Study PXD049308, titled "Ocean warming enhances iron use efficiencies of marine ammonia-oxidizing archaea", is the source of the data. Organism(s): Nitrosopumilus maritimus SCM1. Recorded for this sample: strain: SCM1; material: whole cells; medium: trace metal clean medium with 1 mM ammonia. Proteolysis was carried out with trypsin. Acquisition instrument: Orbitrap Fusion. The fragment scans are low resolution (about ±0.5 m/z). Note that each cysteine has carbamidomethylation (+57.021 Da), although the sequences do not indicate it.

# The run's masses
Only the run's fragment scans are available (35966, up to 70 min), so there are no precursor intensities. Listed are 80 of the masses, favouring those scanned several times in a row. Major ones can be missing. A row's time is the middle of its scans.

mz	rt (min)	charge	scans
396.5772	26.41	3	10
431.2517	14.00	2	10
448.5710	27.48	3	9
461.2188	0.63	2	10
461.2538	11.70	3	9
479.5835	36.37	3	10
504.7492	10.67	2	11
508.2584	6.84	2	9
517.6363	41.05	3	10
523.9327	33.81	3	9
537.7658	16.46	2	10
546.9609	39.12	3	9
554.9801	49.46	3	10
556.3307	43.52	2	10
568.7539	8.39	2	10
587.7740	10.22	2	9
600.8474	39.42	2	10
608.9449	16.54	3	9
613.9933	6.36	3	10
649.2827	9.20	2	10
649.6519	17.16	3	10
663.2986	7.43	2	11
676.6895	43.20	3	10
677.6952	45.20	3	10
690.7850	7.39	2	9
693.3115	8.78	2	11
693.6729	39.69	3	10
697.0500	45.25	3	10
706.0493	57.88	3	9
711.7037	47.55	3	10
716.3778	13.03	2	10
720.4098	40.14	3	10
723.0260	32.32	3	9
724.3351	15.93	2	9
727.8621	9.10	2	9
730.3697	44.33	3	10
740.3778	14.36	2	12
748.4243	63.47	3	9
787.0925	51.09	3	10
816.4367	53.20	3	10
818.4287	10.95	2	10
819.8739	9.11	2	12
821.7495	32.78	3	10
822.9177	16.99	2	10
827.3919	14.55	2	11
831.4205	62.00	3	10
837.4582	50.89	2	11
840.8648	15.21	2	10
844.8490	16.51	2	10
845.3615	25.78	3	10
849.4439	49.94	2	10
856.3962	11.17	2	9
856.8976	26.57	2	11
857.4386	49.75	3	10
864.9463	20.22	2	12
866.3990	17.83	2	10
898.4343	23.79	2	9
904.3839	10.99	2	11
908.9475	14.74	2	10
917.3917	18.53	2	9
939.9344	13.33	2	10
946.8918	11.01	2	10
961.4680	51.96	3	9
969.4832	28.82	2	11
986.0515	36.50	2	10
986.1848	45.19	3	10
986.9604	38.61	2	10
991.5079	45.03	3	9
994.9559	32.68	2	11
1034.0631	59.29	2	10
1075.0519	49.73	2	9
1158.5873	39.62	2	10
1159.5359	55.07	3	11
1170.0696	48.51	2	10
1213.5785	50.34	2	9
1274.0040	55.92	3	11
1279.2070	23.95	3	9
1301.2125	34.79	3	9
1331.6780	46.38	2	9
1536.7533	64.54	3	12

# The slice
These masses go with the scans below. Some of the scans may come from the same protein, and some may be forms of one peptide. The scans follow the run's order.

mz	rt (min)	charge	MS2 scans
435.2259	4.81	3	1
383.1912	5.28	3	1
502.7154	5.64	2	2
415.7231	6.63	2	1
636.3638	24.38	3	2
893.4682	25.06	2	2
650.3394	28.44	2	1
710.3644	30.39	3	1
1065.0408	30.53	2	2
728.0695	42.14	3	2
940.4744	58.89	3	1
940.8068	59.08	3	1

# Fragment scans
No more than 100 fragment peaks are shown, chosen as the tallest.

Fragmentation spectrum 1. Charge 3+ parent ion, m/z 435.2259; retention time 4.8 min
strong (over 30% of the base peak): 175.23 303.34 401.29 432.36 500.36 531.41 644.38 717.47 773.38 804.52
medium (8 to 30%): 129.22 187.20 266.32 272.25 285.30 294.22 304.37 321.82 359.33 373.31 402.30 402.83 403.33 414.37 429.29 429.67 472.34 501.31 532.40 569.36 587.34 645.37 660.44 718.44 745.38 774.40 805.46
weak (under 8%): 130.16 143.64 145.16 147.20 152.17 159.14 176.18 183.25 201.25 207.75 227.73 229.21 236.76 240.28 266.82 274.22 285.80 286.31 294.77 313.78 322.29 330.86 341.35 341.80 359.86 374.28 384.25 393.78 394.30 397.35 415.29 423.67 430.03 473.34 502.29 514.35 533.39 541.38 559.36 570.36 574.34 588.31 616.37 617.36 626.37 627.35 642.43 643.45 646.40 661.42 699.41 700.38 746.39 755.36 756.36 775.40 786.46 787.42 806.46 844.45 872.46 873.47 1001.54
Proposed sequence: RDEVSGEVEKR (0.99)
Source protein: AAA family ATPase, CDC48 subfamily (Nmar_0011, A9A502)
Ions assigned: [(175.23, "y1"), (303.34, "y2"), (432.36, "y3"), (531.41, "y4"), (266.32, "y4 2+"), (660.44, "y5"), (330.86, "y5 2+"), (717.47, "y6"), (359.33, "y6 2+"), (804.52, "y7"), (402.83, "y7 2+"), (574.34, "y10 2+"), (272.25, "b2"), (401.29, "b3"), (500.36, "b4"), (587.34, "b5"), (294.22, "b5 2+"), (644.38, "b6"), (773.38, "b7"), (872.46, "b8"), (1001.54, "b9"), (414.37, "y3-H2O"), (514.35, "y4-NH3"), (321.82, "y5-H2O 2+"), (384.25, "b3-NH3"), (569.36, "b5-H2O"), (626.37, "b6-H2O"), (129.22, "a1"), (373.31, "a3"), (472.34, "a4"), (285.30, "y2-H2O or b5-H2O 2+"), (429.67, "prec-H2O 3+"), (402.30, "b3 13C"), (532.40, "y4 13C"), (588.31, "b5 13C"), (645.37, "b6 13C"), (661.42, "y5 13C"), (718.44, "y6 13C"), (774.40, "b7 13C"), (805.46, "y7 13C"), (873.47, "b8 13C")]

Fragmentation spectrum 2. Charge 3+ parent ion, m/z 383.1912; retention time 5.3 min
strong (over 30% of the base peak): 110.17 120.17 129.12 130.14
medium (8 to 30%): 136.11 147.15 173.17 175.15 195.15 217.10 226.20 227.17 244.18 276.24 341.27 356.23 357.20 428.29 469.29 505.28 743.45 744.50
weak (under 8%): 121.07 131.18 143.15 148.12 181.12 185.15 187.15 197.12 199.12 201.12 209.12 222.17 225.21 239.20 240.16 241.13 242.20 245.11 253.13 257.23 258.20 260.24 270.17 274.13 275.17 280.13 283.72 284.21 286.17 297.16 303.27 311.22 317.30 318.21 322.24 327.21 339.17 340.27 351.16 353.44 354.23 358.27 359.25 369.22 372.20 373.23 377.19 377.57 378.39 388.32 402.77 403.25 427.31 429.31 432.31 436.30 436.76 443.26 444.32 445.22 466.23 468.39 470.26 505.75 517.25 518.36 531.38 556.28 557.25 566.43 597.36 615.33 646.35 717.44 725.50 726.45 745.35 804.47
Relative to scan 1, the neutral mass is about 156.10 Da lighter. Shared peaks include that scan's y1, y2, y3, y4, y6 and y7.
Proposed sequence: DEVSGEVEKR (0.90)
Source protein: AAA family ATPase, CDC48 subfamily (Nmar_0011, A9A502)
Ions assigned: [(175.15, "y1"), (303.27, "y2"), (432.31, "y3"), (531.38, "y4"), (717.44, "y6"), (804.47, "y7"), (217.10, "a2")]

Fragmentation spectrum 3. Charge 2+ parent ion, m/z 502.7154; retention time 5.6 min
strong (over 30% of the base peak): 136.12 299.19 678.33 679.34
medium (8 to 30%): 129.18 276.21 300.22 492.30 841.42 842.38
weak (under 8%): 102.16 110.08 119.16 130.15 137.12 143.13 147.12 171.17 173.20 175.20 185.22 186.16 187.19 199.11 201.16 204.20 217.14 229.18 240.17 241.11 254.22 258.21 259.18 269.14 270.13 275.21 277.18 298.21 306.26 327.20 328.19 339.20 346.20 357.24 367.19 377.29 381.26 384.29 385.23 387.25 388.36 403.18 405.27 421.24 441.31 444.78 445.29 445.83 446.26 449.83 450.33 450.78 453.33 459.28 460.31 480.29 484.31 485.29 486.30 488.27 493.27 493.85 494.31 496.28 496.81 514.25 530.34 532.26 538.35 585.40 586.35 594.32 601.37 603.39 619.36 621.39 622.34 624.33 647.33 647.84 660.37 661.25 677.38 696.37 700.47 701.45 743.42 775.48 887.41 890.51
Proposed sequence: YYGESEEK (0.99)
Source protein: AAA family ATPase, CDC48 subfamily (Nmar_0011, A9A502)
Ions assigned: [(147.12, "y1"), (276.21, "y2"), (405.27, "y3"), (492.30, "y4"), (621.39, "y5"), (678.33, "y6"), (841.42, "y7"), (327.20, "b2"), (129.18, "y1-H2O"), (258.21, "y2-H2O"), (660.37, "y6-H2O"), (299.19, "a2"), (485.29, "a4"), (493.85, "prec-H2O 2+"), (493.27, "y4 13C"), (622.34, "y5 13C"), (679.34, "y6 13C"), (842.38, "y7 13C")]

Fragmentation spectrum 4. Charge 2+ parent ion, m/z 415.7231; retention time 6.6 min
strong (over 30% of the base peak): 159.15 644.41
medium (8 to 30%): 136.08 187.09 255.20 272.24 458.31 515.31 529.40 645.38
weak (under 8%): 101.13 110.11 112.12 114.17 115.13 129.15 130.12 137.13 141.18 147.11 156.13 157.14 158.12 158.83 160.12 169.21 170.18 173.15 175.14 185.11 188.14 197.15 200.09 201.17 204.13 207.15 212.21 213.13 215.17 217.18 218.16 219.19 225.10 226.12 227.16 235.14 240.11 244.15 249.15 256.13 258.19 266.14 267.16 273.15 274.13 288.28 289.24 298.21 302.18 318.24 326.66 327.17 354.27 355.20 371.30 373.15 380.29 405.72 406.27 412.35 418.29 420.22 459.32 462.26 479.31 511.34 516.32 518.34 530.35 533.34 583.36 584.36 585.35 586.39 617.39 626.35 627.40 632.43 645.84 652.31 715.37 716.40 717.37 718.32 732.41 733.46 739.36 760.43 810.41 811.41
Proposed sequence: SVDASVPR (0.99)
Source protein: AAA family ATPase, CDC48 subfamily (Nmar_0011, A9A502)
Ions assigned: [(175.14, "y1"), (272.24, "y2"), (371.30, "y3"), (458.31, "y4"), (529.40, "y5"), (644.41, "y6"), (187.09, "b2"), (302.18, "b3"), (255.20, "y2-NH3"), (511.34, "y5-H2O"), (626.35, "y6-H2O"), (169.21, "b2-H2O"), (355.20, "b4-H2O"), (159.15, "a2"), (274.13, "a3"), (459.32, "y4 13C"), (530.35, "y5 13C"), (645.38, "y6 13C")]

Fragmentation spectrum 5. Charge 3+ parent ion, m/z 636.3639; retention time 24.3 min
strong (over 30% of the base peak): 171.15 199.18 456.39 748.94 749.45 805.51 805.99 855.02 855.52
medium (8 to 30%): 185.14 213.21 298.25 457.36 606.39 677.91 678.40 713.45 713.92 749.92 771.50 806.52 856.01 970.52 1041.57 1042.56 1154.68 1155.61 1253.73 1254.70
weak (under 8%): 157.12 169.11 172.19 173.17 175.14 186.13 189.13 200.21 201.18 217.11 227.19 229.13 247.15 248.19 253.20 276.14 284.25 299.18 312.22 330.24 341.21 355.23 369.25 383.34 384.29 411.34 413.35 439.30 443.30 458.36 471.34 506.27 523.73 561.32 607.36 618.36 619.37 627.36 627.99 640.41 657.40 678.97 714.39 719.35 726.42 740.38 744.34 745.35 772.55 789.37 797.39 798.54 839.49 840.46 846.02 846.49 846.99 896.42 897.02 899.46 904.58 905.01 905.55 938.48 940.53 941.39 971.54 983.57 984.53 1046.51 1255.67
Proposed sequence: VVVIAATNRPDSIDPALR (0.99)
Source protein: AAA family ATPase, CDC48 subfamily (Nmar_0011, A9A502)
Ions assigned: [(175.14, "y1"), (456.39, "y4"), (771.50, "y7"), (983.57, "y9"), (1253.73, "y11"), (627.36, "y11 2+"), (677.91, "y12 2+"), (713.45, "y13 2+"), (748.94, "y14 2+"), (805.51, "y15 2+"), (855.02, "y16 2+"), (904.58, "y17 2+"), (199.18, "b2"), (298.25, "b3"), (411.34, "b4"), (171.15, "a2"), (457.36, "y4 13C"), (772.55, "y7 13C"), (984.53, "y9 13C"), (1254.70, "y11 13C")]

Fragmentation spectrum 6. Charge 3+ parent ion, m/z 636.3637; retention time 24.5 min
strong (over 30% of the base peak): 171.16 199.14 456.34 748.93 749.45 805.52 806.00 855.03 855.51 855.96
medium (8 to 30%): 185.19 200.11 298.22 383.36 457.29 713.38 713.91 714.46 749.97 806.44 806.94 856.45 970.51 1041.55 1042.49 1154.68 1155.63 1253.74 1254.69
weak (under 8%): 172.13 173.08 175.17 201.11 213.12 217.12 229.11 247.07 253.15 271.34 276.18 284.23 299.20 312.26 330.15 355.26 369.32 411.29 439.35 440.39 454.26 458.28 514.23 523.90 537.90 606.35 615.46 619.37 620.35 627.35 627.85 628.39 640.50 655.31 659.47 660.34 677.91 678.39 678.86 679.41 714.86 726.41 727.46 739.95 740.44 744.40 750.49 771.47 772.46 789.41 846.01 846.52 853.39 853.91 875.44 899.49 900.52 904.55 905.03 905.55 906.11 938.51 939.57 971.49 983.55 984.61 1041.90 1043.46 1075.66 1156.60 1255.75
Same precursor as scan 5 and at about the same time. The peaks in common include scan 5's y11, y11 2+, y12 2+, y13 2+, y14 2+, y15 2+, y16 2+ and y17 2+.
Proposed sequence: VVVIAATNRPDSIDPALR (0.99)
Source protein: AAA family ATPase, CDC48 subfamily (Nmar_0011, A9A502)
Ions assigned: [(175.17, "y1"), (456.34, "y4"), (771.47, "y7"), (983.55, "y9"), (1253.74, "y11"), (627.35, "y11 2+"), (677.91, "y12 2+"), (713.38, "y13 2+"), (748.93, "y14 2+"), (805.52, "y15 2+"), (855.03, "y16 2+"), (904.55, "y17 2+"), (199.14, "b2"), (298.22, "b3"), (411.29, "b4"), (726.41, "b14 2+"), (171.16, "a2"), (383.36, "a4"), (457.29, "y4 13C"), (772.46, "y7 13C"), (984.61, "y9 13C"), (1254.69, "y11 13C")]

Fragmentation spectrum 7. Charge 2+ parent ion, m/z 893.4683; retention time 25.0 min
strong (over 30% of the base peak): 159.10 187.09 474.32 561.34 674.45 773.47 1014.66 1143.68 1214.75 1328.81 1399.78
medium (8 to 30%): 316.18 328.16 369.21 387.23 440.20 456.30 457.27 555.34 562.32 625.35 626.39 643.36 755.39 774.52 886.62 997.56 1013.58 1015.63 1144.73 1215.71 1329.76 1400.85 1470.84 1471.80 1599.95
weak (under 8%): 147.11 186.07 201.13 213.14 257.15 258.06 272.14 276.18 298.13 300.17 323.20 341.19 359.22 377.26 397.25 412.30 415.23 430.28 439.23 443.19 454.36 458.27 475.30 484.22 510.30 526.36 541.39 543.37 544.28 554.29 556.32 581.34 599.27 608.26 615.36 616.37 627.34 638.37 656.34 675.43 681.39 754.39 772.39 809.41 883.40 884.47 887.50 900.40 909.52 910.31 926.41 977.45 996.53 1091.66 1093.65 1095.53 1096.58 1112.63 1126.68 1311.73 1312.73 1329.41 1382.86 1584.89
Proposed sequence: SVEAANAEQIVLSPTEK (0.99)
Source protein: AAA family ATPase, CDC48 subfamily (Nmar_0011, A9A502)
Ions assigned: [(147.11, "y1"), (276.18, "y2"), (377.26, "y3"), (474.32, "y4"), (561.34, "y5"), (674.45, "y6"), (773.47, "y7"), (886.62, "y8"), (1014.66, "y9"), (1143.68, "y10"), (1214.75, "y11"), (1328.81, "y12"), (1399.78, "y13"), (1470.84, "y14"), (1599.95, "y15"), (187.09, "b2"), (316.18, "b3"), (387.23, "b4"), (458.27, "b5"), (643.36, "b7"), (772.39, "b8"), (900.40, "b9"), (1013.58, "b10"), (1112.63, "b11"), (1312.73, "b13"), (456.30, "y4-H2O"), (543.37, "y5-H2O"), (997.56, "y9-NH3"), (1126.68, "y10-NH3"), (1311.73, "y12-NH3"), (1382.86, "y13-NH3"), (298.13, "b3-H2O"), (369.21, "b4-H2O"), (440.20, "b5-H2O"), (554.29, "b6-H2O"), (555.34, "b6-NH3"), (625.35, "b7-H2O"), (626.39, "b7-NH3"), (754.39, "b8-H2O"), (755.39, "b8-NH3"), (883.40, "b9-NH3"), (996.53, "b10-NH3"), (1095.53, "b11-NH3"), (159.10, "a2"), (430.28, "a5"), (615.36, "a7"), (475.30, "y4 13C"), (556.32, "b6-NH3 13C"), (562.32, "y5 13C"), (627.34, "b7-NH3 13C"), (675.43, "y6 13C"), (774.52, "y7 13C"), (887.50, "y8 13C"), (1015.63, "y9 13C"), (1144.73, "y10 13C"), (1215.71, "y11 13C"), (1400.85, "y13 13C"), (1471.80, "y14 13C")]

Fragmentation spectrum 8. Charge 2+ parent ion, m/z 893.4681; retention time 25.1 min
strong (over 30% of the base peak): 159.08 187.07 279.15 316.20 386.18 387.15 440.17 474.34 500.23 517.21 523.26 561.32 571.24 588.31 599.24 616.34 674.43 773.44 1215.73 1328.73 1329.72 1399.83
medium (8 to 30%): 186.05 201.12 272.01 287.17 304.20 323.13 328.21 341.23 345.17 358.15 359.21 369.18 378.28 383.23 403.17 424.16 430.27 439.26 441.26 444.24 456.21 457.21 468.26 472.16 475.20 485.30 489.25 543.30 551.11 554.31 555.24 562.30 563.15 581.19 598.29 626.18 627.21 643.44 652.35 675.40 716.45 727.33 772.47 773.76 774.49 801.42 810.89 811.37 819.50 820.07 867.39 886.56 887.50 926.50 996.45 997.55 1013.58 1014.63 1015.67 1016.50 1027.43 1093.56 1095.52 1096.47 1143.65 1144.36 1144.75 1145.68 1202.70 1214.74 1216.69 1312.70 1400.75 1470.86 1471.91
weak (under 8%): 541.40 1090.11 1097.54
The same precursor as scan 7 and at about the same time. The peaks in common include that scan's y7, y8, y9, y10, y11, y12, y13 and y14.
Proposed sequence: SVEAANAEQIVLSPTEK (0.99)
Source protein: AAA family ATPase, CDC48 subfamily (Nmar_0011, A9A502)
Ions assigned: [(474.34, "y4"), (561.32, "y5"), (674.43, "y6"), (773.44, "y7"), (886.56, "y8"), (1014.63, "y9"), (1143.65, "y10"), (1214.74, "y11"), (1328.73, "y12"), (1399.83, "y13"), (1470.86, "y14"), (187.07, "b2"), (316.20, "b3"), (643.44, "b7"), (772.47, "b8"), (1013.58, "b10"), (1312.70, "b13"), (457.21, "y4-NH3"), (543.30, "y5-H2O"), (369.18, "b4-H2O"), (440.17, "b5-H2O"), (554.31, "b6-H2O"), (555.24, "b6-NH3"), (996.45, "b10-NH3"), (1095.52, "b11-NH3"), (159.08, "a2"), (430.27, "a5"), (441.26, "b5-H2O 13C"), (475.20, "y4 13C"), (562.30, "y5 13C"), (675.40, "y6 13C"), (887.50, "y8 13C"), (1015.67, "y9 13C"), (1400.75, "y13 13C"), (1471.91, "y14 13C")]

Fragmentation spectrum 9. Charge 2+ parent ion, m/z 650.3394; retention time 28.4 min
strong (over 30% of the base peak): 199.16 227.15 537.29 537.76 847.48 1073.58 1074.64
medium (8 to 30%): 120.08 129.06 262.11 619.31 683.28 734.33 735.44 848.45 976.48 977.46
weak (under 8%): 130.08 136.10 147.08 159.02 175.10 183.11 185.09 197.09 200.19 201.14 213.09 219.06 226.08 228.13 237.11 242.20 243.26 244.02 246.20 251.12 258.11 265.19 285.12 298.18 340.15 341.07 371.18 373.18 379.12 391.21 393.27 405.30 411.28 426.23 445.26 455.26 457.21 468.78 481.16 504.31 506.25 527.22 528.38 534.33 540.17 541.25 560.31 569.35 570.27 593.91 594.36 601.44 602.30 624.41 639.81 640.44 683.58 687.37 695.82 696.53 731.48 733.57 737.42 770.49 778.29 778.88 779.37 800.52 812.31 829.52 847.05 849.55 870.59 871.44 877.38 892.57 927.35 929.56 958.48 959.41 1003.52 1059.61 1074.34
Proposed sequence: ILPEIDLDEDK (0.99)
Source protein: AAA family ATPase, CDC48 subfamily (Nmar_0011, A9A502)
Ions assigned: [(147.08, "y1"), (262.11, "y2"), (391.21, "y3"), (506.25, "y4"), (619.31, "y5"), (734.33, "y6"), (847.48, "y7"), (976.48, "y8"), (1073.58, "y9"), (537.29, "y9 2+"), (227.15, "b2"), (129.06, "y1-H2O"), (373.18, "y3-H2O"), (602.30, "y5-NH3"), (958.48, "y8-H2O"), (199.16, "a2"), (848.45, "y7 13C"), (977.46, "y8 13C")]

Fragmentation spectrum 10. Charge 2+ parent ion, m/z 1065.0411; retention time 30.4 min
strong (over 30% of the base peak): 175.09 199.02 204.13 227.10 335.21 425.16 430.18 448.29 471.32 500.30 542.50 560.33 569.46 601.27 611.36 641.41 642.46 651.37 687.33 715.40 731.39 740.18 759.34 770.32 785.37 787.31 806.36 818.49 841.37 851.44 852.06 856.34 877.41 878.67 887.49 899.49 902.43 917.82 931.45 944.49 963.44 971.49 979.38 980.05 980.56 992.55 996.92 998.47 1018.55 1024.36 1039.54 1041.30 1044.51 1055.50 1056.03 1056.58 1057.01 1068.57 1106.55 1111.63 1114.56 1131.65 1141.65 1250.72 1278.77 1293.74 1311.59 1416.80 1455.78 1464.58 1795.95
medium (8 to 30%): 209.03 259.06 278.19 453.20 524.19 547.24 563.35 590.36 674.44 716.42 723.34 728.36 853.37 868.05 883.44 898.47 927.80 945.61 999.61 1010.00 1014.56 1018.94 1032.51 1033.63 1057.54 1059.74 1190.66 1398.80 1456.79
Proposed sequence: AVAGETNAHFISLSGPEIMGK (0.99)
Source protein: AAA family ATPase, CDC48 subfamily (Nmar_0011, A9A502)
Ions assigned: [(204.13, "y2"), (335.21, "y3"), (448.29, "y4"), (674.44, "y6"), (731.39, "y7"), (818.49, "y8"), (931.45, "y9"), (1018.55, "y10"), (1131.65, "y11"), (1278.77, "y12"), (944.49, "y18 2+"), (980.05, "y19 2+"), (851.44, "b9"), (998.47, "b10"), (1111.63, "b11"), (1398.80, "b14"), (1455.78, "b15"), (728.36, "b15 2+"), (1056.03, "prec-H2O 2+"), (999.61, "b10 13C"), (1456.79, "b15 13C")]

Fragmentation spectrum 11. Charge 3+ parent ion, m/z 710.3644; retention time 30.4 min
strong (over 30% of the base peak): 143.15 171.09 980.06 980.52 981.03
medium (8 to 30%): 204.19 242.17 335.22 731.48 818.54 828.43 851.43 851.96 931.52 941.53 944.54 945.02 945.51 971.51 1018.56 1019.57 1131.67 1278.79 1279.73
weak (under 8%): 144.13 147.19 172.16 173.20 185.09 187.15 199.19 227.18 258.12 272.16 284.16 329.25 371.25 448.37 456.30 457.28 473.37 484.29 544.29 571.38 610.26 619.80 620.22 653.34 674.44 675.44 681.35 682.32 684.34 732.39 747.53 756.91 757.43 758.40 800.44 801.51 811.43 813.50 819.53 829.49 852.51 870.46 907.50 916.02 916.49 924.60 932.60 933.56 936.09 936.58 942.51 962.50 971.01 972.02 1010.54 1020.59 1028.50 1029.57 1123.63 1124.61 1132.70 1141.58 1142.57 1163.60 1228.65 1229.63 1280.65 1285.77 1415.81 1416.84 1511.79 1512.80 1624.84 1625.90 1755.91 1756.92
The same neutral mass as scan 10, in a different charge state and at about the same time. The peaks in common include scan 10's y7, y8, y9, y10, y11, y12, y18 2+ and y19 2+.
Proposed sequence: AVAGETNAHFISLSGPEIMGK (0.99)
Source protein: AAA family ATPase, CDC48 subfamily (Nmar_0011, A9A502)
Ions assigned: [(147.19, "y1"), (204.19, "y2"), (335.22, "y3"), (448.37, "y4"), (674.44, "y6"), (731.48, "y7"), (818.54, "y8"), (931.52, "y9"), (1018.56, "y10"), (1131.67, "y11"), (1278.79, "y12"), (1415.81, "y13"), (916.02, "y17 2+"), (944.54, "y18 2+"), (980.06, "y19 2+"), (171.09, "b2"), (242.17, "b3"), (187.15, "y2-NH3"), (800.44, "y8-H2O"), (143.15, "a2"), (851.43, "b9 or y16 2+"), (675.44, "y6 13C"), (732.39, "y7 13C"), (819.53, "y8 13C"), (932.60, "y9 13C"), (1019.57, "y10 13C"), (1132.70, "y11 13C"), (1279.73, "y12 13C"), (1416.84, "y13 13C")]

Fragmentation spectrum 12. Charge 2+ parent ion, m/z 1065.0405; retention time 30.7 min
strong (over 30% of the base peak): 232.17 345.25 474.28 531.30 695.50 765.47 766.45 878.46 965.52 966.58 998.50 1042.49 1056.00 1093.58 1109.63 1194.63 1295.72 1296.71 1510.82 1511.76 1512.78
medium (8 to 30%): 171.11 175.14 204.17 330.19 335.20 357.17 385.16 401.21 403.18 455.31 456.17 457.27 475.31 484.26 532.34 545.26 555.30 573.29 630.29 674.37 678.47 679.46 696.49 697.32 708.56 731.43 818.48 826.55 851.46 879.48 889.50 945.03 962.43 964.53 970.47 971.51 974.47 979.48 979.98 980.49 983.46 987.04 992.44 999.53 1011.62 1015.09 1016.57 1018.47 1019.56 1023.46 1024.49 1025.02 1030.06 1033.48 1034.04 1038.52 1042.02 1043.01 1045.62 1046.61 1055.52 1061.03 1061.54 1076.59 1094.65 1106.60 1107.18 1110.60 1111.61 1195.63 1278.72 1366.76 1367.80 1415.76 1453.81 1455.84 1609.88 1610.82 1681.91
The same precursor as scan 10 and at about the same time. Shared peaks include that scan's y2, y3, y6, y7, y8, y10, y12 and y19 2+.
Proposed sequence: AVAGETNAHFISLSGPEIMGK (0.99)
Source protein: AAA family ATPase, CDC48 subfamily (Nmar_0011, A9A502)
Ions assigned: [(204.17, "y2"), (335.20, "y3"), (674.37, "y6"), (731.43, "y7"), (818.48, "y8"), (1018.47, "y10"), (1278.72, "y12"), (1415.76, "y13"), (708.56, "y13 2+"), (979.98, "y19 2+"), (171.11, "b2"), (851.46, "b9"), (998.50, "b10"), (1111.61, "b11"), (1455.84, "b15"), (1681.91, "b17"), (980.49, "b10-H2O"), (1093.58, "b11-H2O"), (1056.00, "prec-H2O 2+"), (999.53, "b10 13C"), (1019.56, "y10 13C"), (1094.65, "b11-H2O 13C")]

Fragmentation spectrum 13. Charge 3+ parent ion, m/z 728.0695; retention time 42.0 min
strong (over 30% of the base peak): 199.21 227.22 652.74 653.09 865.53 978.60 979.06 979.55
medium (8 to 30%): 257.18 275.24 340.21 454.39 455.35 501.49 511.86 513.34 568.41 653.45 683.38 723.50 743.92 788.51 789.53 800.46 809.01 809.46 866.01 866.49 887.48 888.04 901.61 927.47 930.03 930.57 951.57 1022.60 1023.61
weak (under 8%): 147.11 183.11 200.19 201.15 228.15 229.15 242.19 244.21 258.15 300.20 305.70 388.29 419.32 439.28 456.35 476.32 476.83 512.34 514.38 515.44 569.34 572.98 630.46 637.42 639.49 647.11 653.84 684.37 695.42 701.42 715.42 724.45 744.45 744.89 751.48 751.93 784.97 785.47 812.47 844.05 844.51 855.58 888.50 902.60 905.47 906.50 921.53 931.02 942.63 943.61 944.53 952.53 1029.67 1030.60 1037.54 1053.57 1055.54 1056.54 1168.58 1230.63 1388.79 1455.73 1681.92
Against scan 9, the neutral mass is about 882.52 Da heavier. Shared peaks include scan 9's b2 and y1. Shifted by that mass, divided by the ion's charge: scan 9's y4 to 1388.79 (y12 here), y9 2+ to 978.60 (y17 2+ here).
Proposed sequence: ILPEIDLDEDKISAEILQK (0.99)
Source protein: AAA family ATPase, CDC48 subfamily (Nmar_0011, A9A502)
Ions assigned: [(147.11, "y1"), (275.24, "y2"), (388.29, "y3"), (630.46, "y5"), (701.42, "y6"), (788.51, "y7"), (901.61, "y8"), (1029.67, "y9"), (572.98, "y10 2+"), (637.42, "y11 2+"), (1388.79, "y12"), (751.48, "y13 2+"), (809.01, "y14 2+"), (865.53, "y15 2+"), (930.03, "y16 2+"), (978.60, "y17 2+"), (653.09, "y17 3+"), (227.22, "b2"), (1681.92, "b15"), (257.18, "y2-H2O"), (683.38, "y6-H2O"), (568.41, "b10-H2O 2+"), (199.21, "a2"), (653.45, "a6"), (501.49, "y4 or y13 3+"), (684.37, "y6-H2O 13C"), (789.53, "y7 13C"), (902.60, "y8 13C"), (1030.60, "y9 13C")]

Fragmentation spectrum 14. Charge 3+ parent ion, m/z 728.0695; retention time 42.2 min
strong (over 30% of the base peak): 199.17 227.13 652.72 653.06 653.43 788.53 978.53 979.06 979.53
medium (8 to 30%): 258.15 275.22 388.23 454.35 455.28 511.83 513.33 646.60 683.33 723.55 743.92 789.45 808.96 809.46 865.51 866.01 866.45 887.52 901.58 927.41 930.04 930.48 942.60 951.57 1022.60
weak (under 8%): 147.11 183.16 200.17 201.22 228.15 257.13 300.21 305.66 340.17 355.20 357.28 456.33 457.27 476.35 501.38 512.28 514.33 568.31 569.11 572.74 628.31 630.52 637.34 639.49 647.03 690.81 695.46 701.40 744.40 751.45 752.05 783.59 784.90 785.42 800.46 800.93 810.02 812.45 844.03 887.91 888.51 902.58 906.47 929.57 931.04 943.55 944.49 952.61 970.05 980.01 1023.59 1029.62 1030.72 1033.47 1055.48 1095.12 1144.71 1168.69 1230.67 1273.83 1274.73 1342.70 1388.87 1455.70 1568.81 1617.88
The same precursor as scan 13 and at about the same time. Shared peaks include that scan's y11 2+, y12, y13 2+, y14 2+, y15 2+, y16 2+, y17 2+ and y17 3+.
Proposed sequence: ILPEIDLDEDKISAEILQK (0.99)
Source protein: AAA family ATPase, CDC48 subfamily (Nmar_0011, A9A502)
Ions assigned: [(147.11, "y1"), (275.22, "y2"), (388.23, "y3"), (501.38, "y4"), (630.52, "y5"), (701.40, "y6"), (788.53, "y7"), (901.58, "y8"), (1029.62, "y9"), (1144.71, "y10"), (1273.83, "y11"), (637.34, "y11 2+"), (1388.87, "y12"), (751.45, "y13 2+"), (808.96, "y14 2+"), (865.51, "y15 2+"), (930.48, "y16 2+"), (978.53, "y17 2+"), (653.06, "y17 3+"), (227.13, "b2"), (455.28, "b8 2+"), (258.15, "y2-NH3"), (568.31, "b10-H2O 2+"), (199.17, "a2"), (789.45, "y7 13C"), (902.58, "y8 13C"), (1274.73, "y11 13C")]

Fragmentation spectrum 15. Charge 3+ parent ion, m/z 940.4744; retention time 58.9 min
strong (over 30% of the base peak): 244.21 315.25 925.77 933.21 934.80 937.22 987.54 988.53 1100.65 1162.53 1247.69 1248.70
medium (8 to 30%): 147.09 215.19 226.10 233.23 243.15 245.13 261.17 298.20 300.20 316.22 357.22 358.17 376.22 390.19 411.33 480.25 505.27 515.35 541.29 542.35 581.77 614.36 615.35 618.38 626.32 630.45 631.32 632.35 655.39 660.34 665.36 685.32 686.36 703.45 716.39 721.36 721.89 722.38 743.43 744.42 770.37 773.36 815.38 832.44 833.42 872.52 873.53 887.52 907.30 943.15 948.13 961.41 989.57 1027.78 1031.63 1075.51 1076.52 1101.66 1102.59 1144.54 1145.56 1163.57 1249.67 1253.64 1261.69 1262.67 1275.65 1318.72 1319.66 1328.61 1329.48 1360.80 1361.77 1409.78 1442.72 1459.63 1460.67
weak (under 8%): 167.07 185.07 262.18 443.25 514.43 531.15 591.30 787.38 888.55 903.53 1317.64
Proposed sequence: EIFNQAEENSPSIIFIDEIDSIAPK (0.99)
Source protein: AAA family ATPase, CDC48 subfamily (Nmar_0011, A9A502)
Ions assigned: [(147.09, "y1"), (244.21, "y2"), (315.25, "y3"), (515.35, "y5"), (630.45, "y6"), (743.43, "y7"), (872.52, "y8"), (987.54, "y9"), (1100.65, "y10"), (1247.69, "y11"), (1360.80, "y12"), (243.15, "b2"), (390.19, "b3"), (632.35, "b5"), (703.45, "b6"), (832.44, "b7"), (961.41, "b8"), (1075.51, "b9"), (1162.53, "b10"), (1459.63, "b13"), (298.20, "y3-NH3"), (411.33, "y4-NH3"), (614.36, "b5-H2O"), (685.32, "b6-H2O"), (686.36, "b6-NH3"), (815.38, "b7-NH3"), (1145.56, "b10-NH3"), (721.36, "b13-H2O 2+"), (215.19, "a2"), (934.80, "prec-H2O 3+"), (631.32, "y6 13C"), (833.42, "b7 13C"), (873.53, "y8 13C"), (988.53, "y9 13C"), (1101.66, "y10 13C"), (1163.57, "b10 13C"), (1248.70, "y11 13C"), (1361.77, "y12 13C"), (1460.67, "b13 13C")]

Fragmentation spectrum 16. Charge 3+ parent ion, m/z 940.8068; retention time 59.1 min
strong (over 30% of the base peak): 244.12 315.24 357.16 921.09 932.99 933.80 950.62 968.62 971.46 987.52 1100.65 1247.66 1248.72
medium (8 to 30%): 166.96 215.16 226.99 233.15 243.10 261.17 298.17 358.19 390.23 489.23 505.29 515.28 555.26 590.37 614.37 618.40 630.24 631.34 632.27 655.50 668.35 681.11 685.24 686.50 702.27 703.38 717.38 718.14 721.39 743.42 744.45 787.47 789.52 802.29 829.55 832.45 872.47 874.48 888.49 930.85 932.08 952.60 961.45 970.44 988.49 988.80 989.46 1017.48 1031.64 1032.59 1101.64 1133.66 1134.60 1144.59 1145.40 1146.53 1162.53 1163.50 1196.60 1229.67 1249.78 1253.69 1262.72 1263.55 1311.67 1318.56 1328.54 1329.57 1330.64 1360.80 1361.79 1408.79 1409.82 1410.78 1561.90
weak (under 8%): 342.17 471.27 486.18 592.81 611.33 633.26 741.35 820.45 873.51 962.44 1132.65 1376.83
Proposed sequence: EIFNQAEENSPSIIFIDEIDSIAPK via the M+1 peak (0.98)
Source protein: AAA family ATPase, CDC48 subfamily (Nmar_0011, A9A502)
Ions assigned: [(244.12, "y2"), (315.24, "y3"), (515.28, "y5"), (743.42, "y7"), (872.47, "y8"), (987.52, "y9"), (1100.65, "y10"), (1247.66, "y11"), (1360.80, "y12"), (681.11, "y12 2+"), (829.55, "y15 2+"), (243.10, "b2"), (390.23, "b3"), (632.27, "b5"), (703.38, "b6"), (832.45, "b7"), (961.45, "b8"), (1162.53, "b10"), (1196.60, "b21 2+"), (298.17, "y3-NH3"), (1229.67, "y11-H2O"), (820.45, "y15-H2O 2+"), (921.09, "y17-H2O 2+"), (486.18, "b4-H2O"), (721.39, "b13-H2O 2+"), (215.16, "a2"), (630.24, "y6 or b11 2+"), (633.26, "b5 13C"), (962.44, "b8 13C"), (988.49, "y9 13C"), (1101.64, "y10 13C"), (1163.50, "b10 13C"), (1248.72, "y11 13C"), (1361.79, "y12 13C")]

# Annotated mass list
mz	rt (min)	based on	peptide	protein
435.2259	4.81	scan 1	RDEVSGEVEKR	AAA family ATPase, CDC48 subfamily (A9A502)
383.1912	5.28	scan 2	DEVSGEVEKR	AAA family ATPase, CDC48 subfamily (A9A502)
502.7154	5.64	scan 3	YYGESEEK	AAA family ATPase, CDC48 subfamily (A9A502)
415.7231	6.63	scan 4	SVDASVPR	AAA family ATPase, CDC48 subfamily (A9A502)
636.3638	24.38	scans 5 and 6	VVVIAATNRPDSIDPALR	AAA family ATPase, CDC48 subfamily (A9A502)
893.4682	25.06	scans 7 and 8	SVEAANAEQIVLSPTEK	AAA family ATPase, CDC48 subfamily (A9A502)
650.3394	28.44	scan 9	ILPEIDLDEDK	AAA family ATPase, CDC48 subfamily (A9A502)
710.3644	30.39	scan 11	AVAGETNAHFISLSGPEIMGK	AAA family ATPase, CDC48 subfamily (A9A502)
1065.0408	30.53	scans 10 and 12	AVAGETNAHFISLSGPEIMGK	AAA family ATPase, CDC48 subfamily (A9A502)
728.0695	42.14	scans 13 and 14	ILPEIDLDEDKISAEILQK	AAA family ATPase, CDC48 subfamily (A9A502)
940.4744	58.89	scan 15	EIFNQAEENSPSIIFIDEIDSIAPK	AAA family ATPase, CDC48 subfamily (A9A502)
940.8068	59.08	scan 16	EIFNQAEENSPSIIFIDEIDSIAPK via the M+1 peak	AAA family ATPase, CDC48 subfamily (A9A502)

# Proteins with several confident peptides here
- Scans 1, 2, 3, 4, 5, 6, 7, 8, 9, 10, 11, 12, 13, 14, 15 and 16: 10 peptides of AAA family ATPase, CDC48 subfamily (Nmar_0011, A9A502). These scans cover residues 86-102, 166-173, 230-258, 261-296, 314-331 and 399-417 of its 713 residues.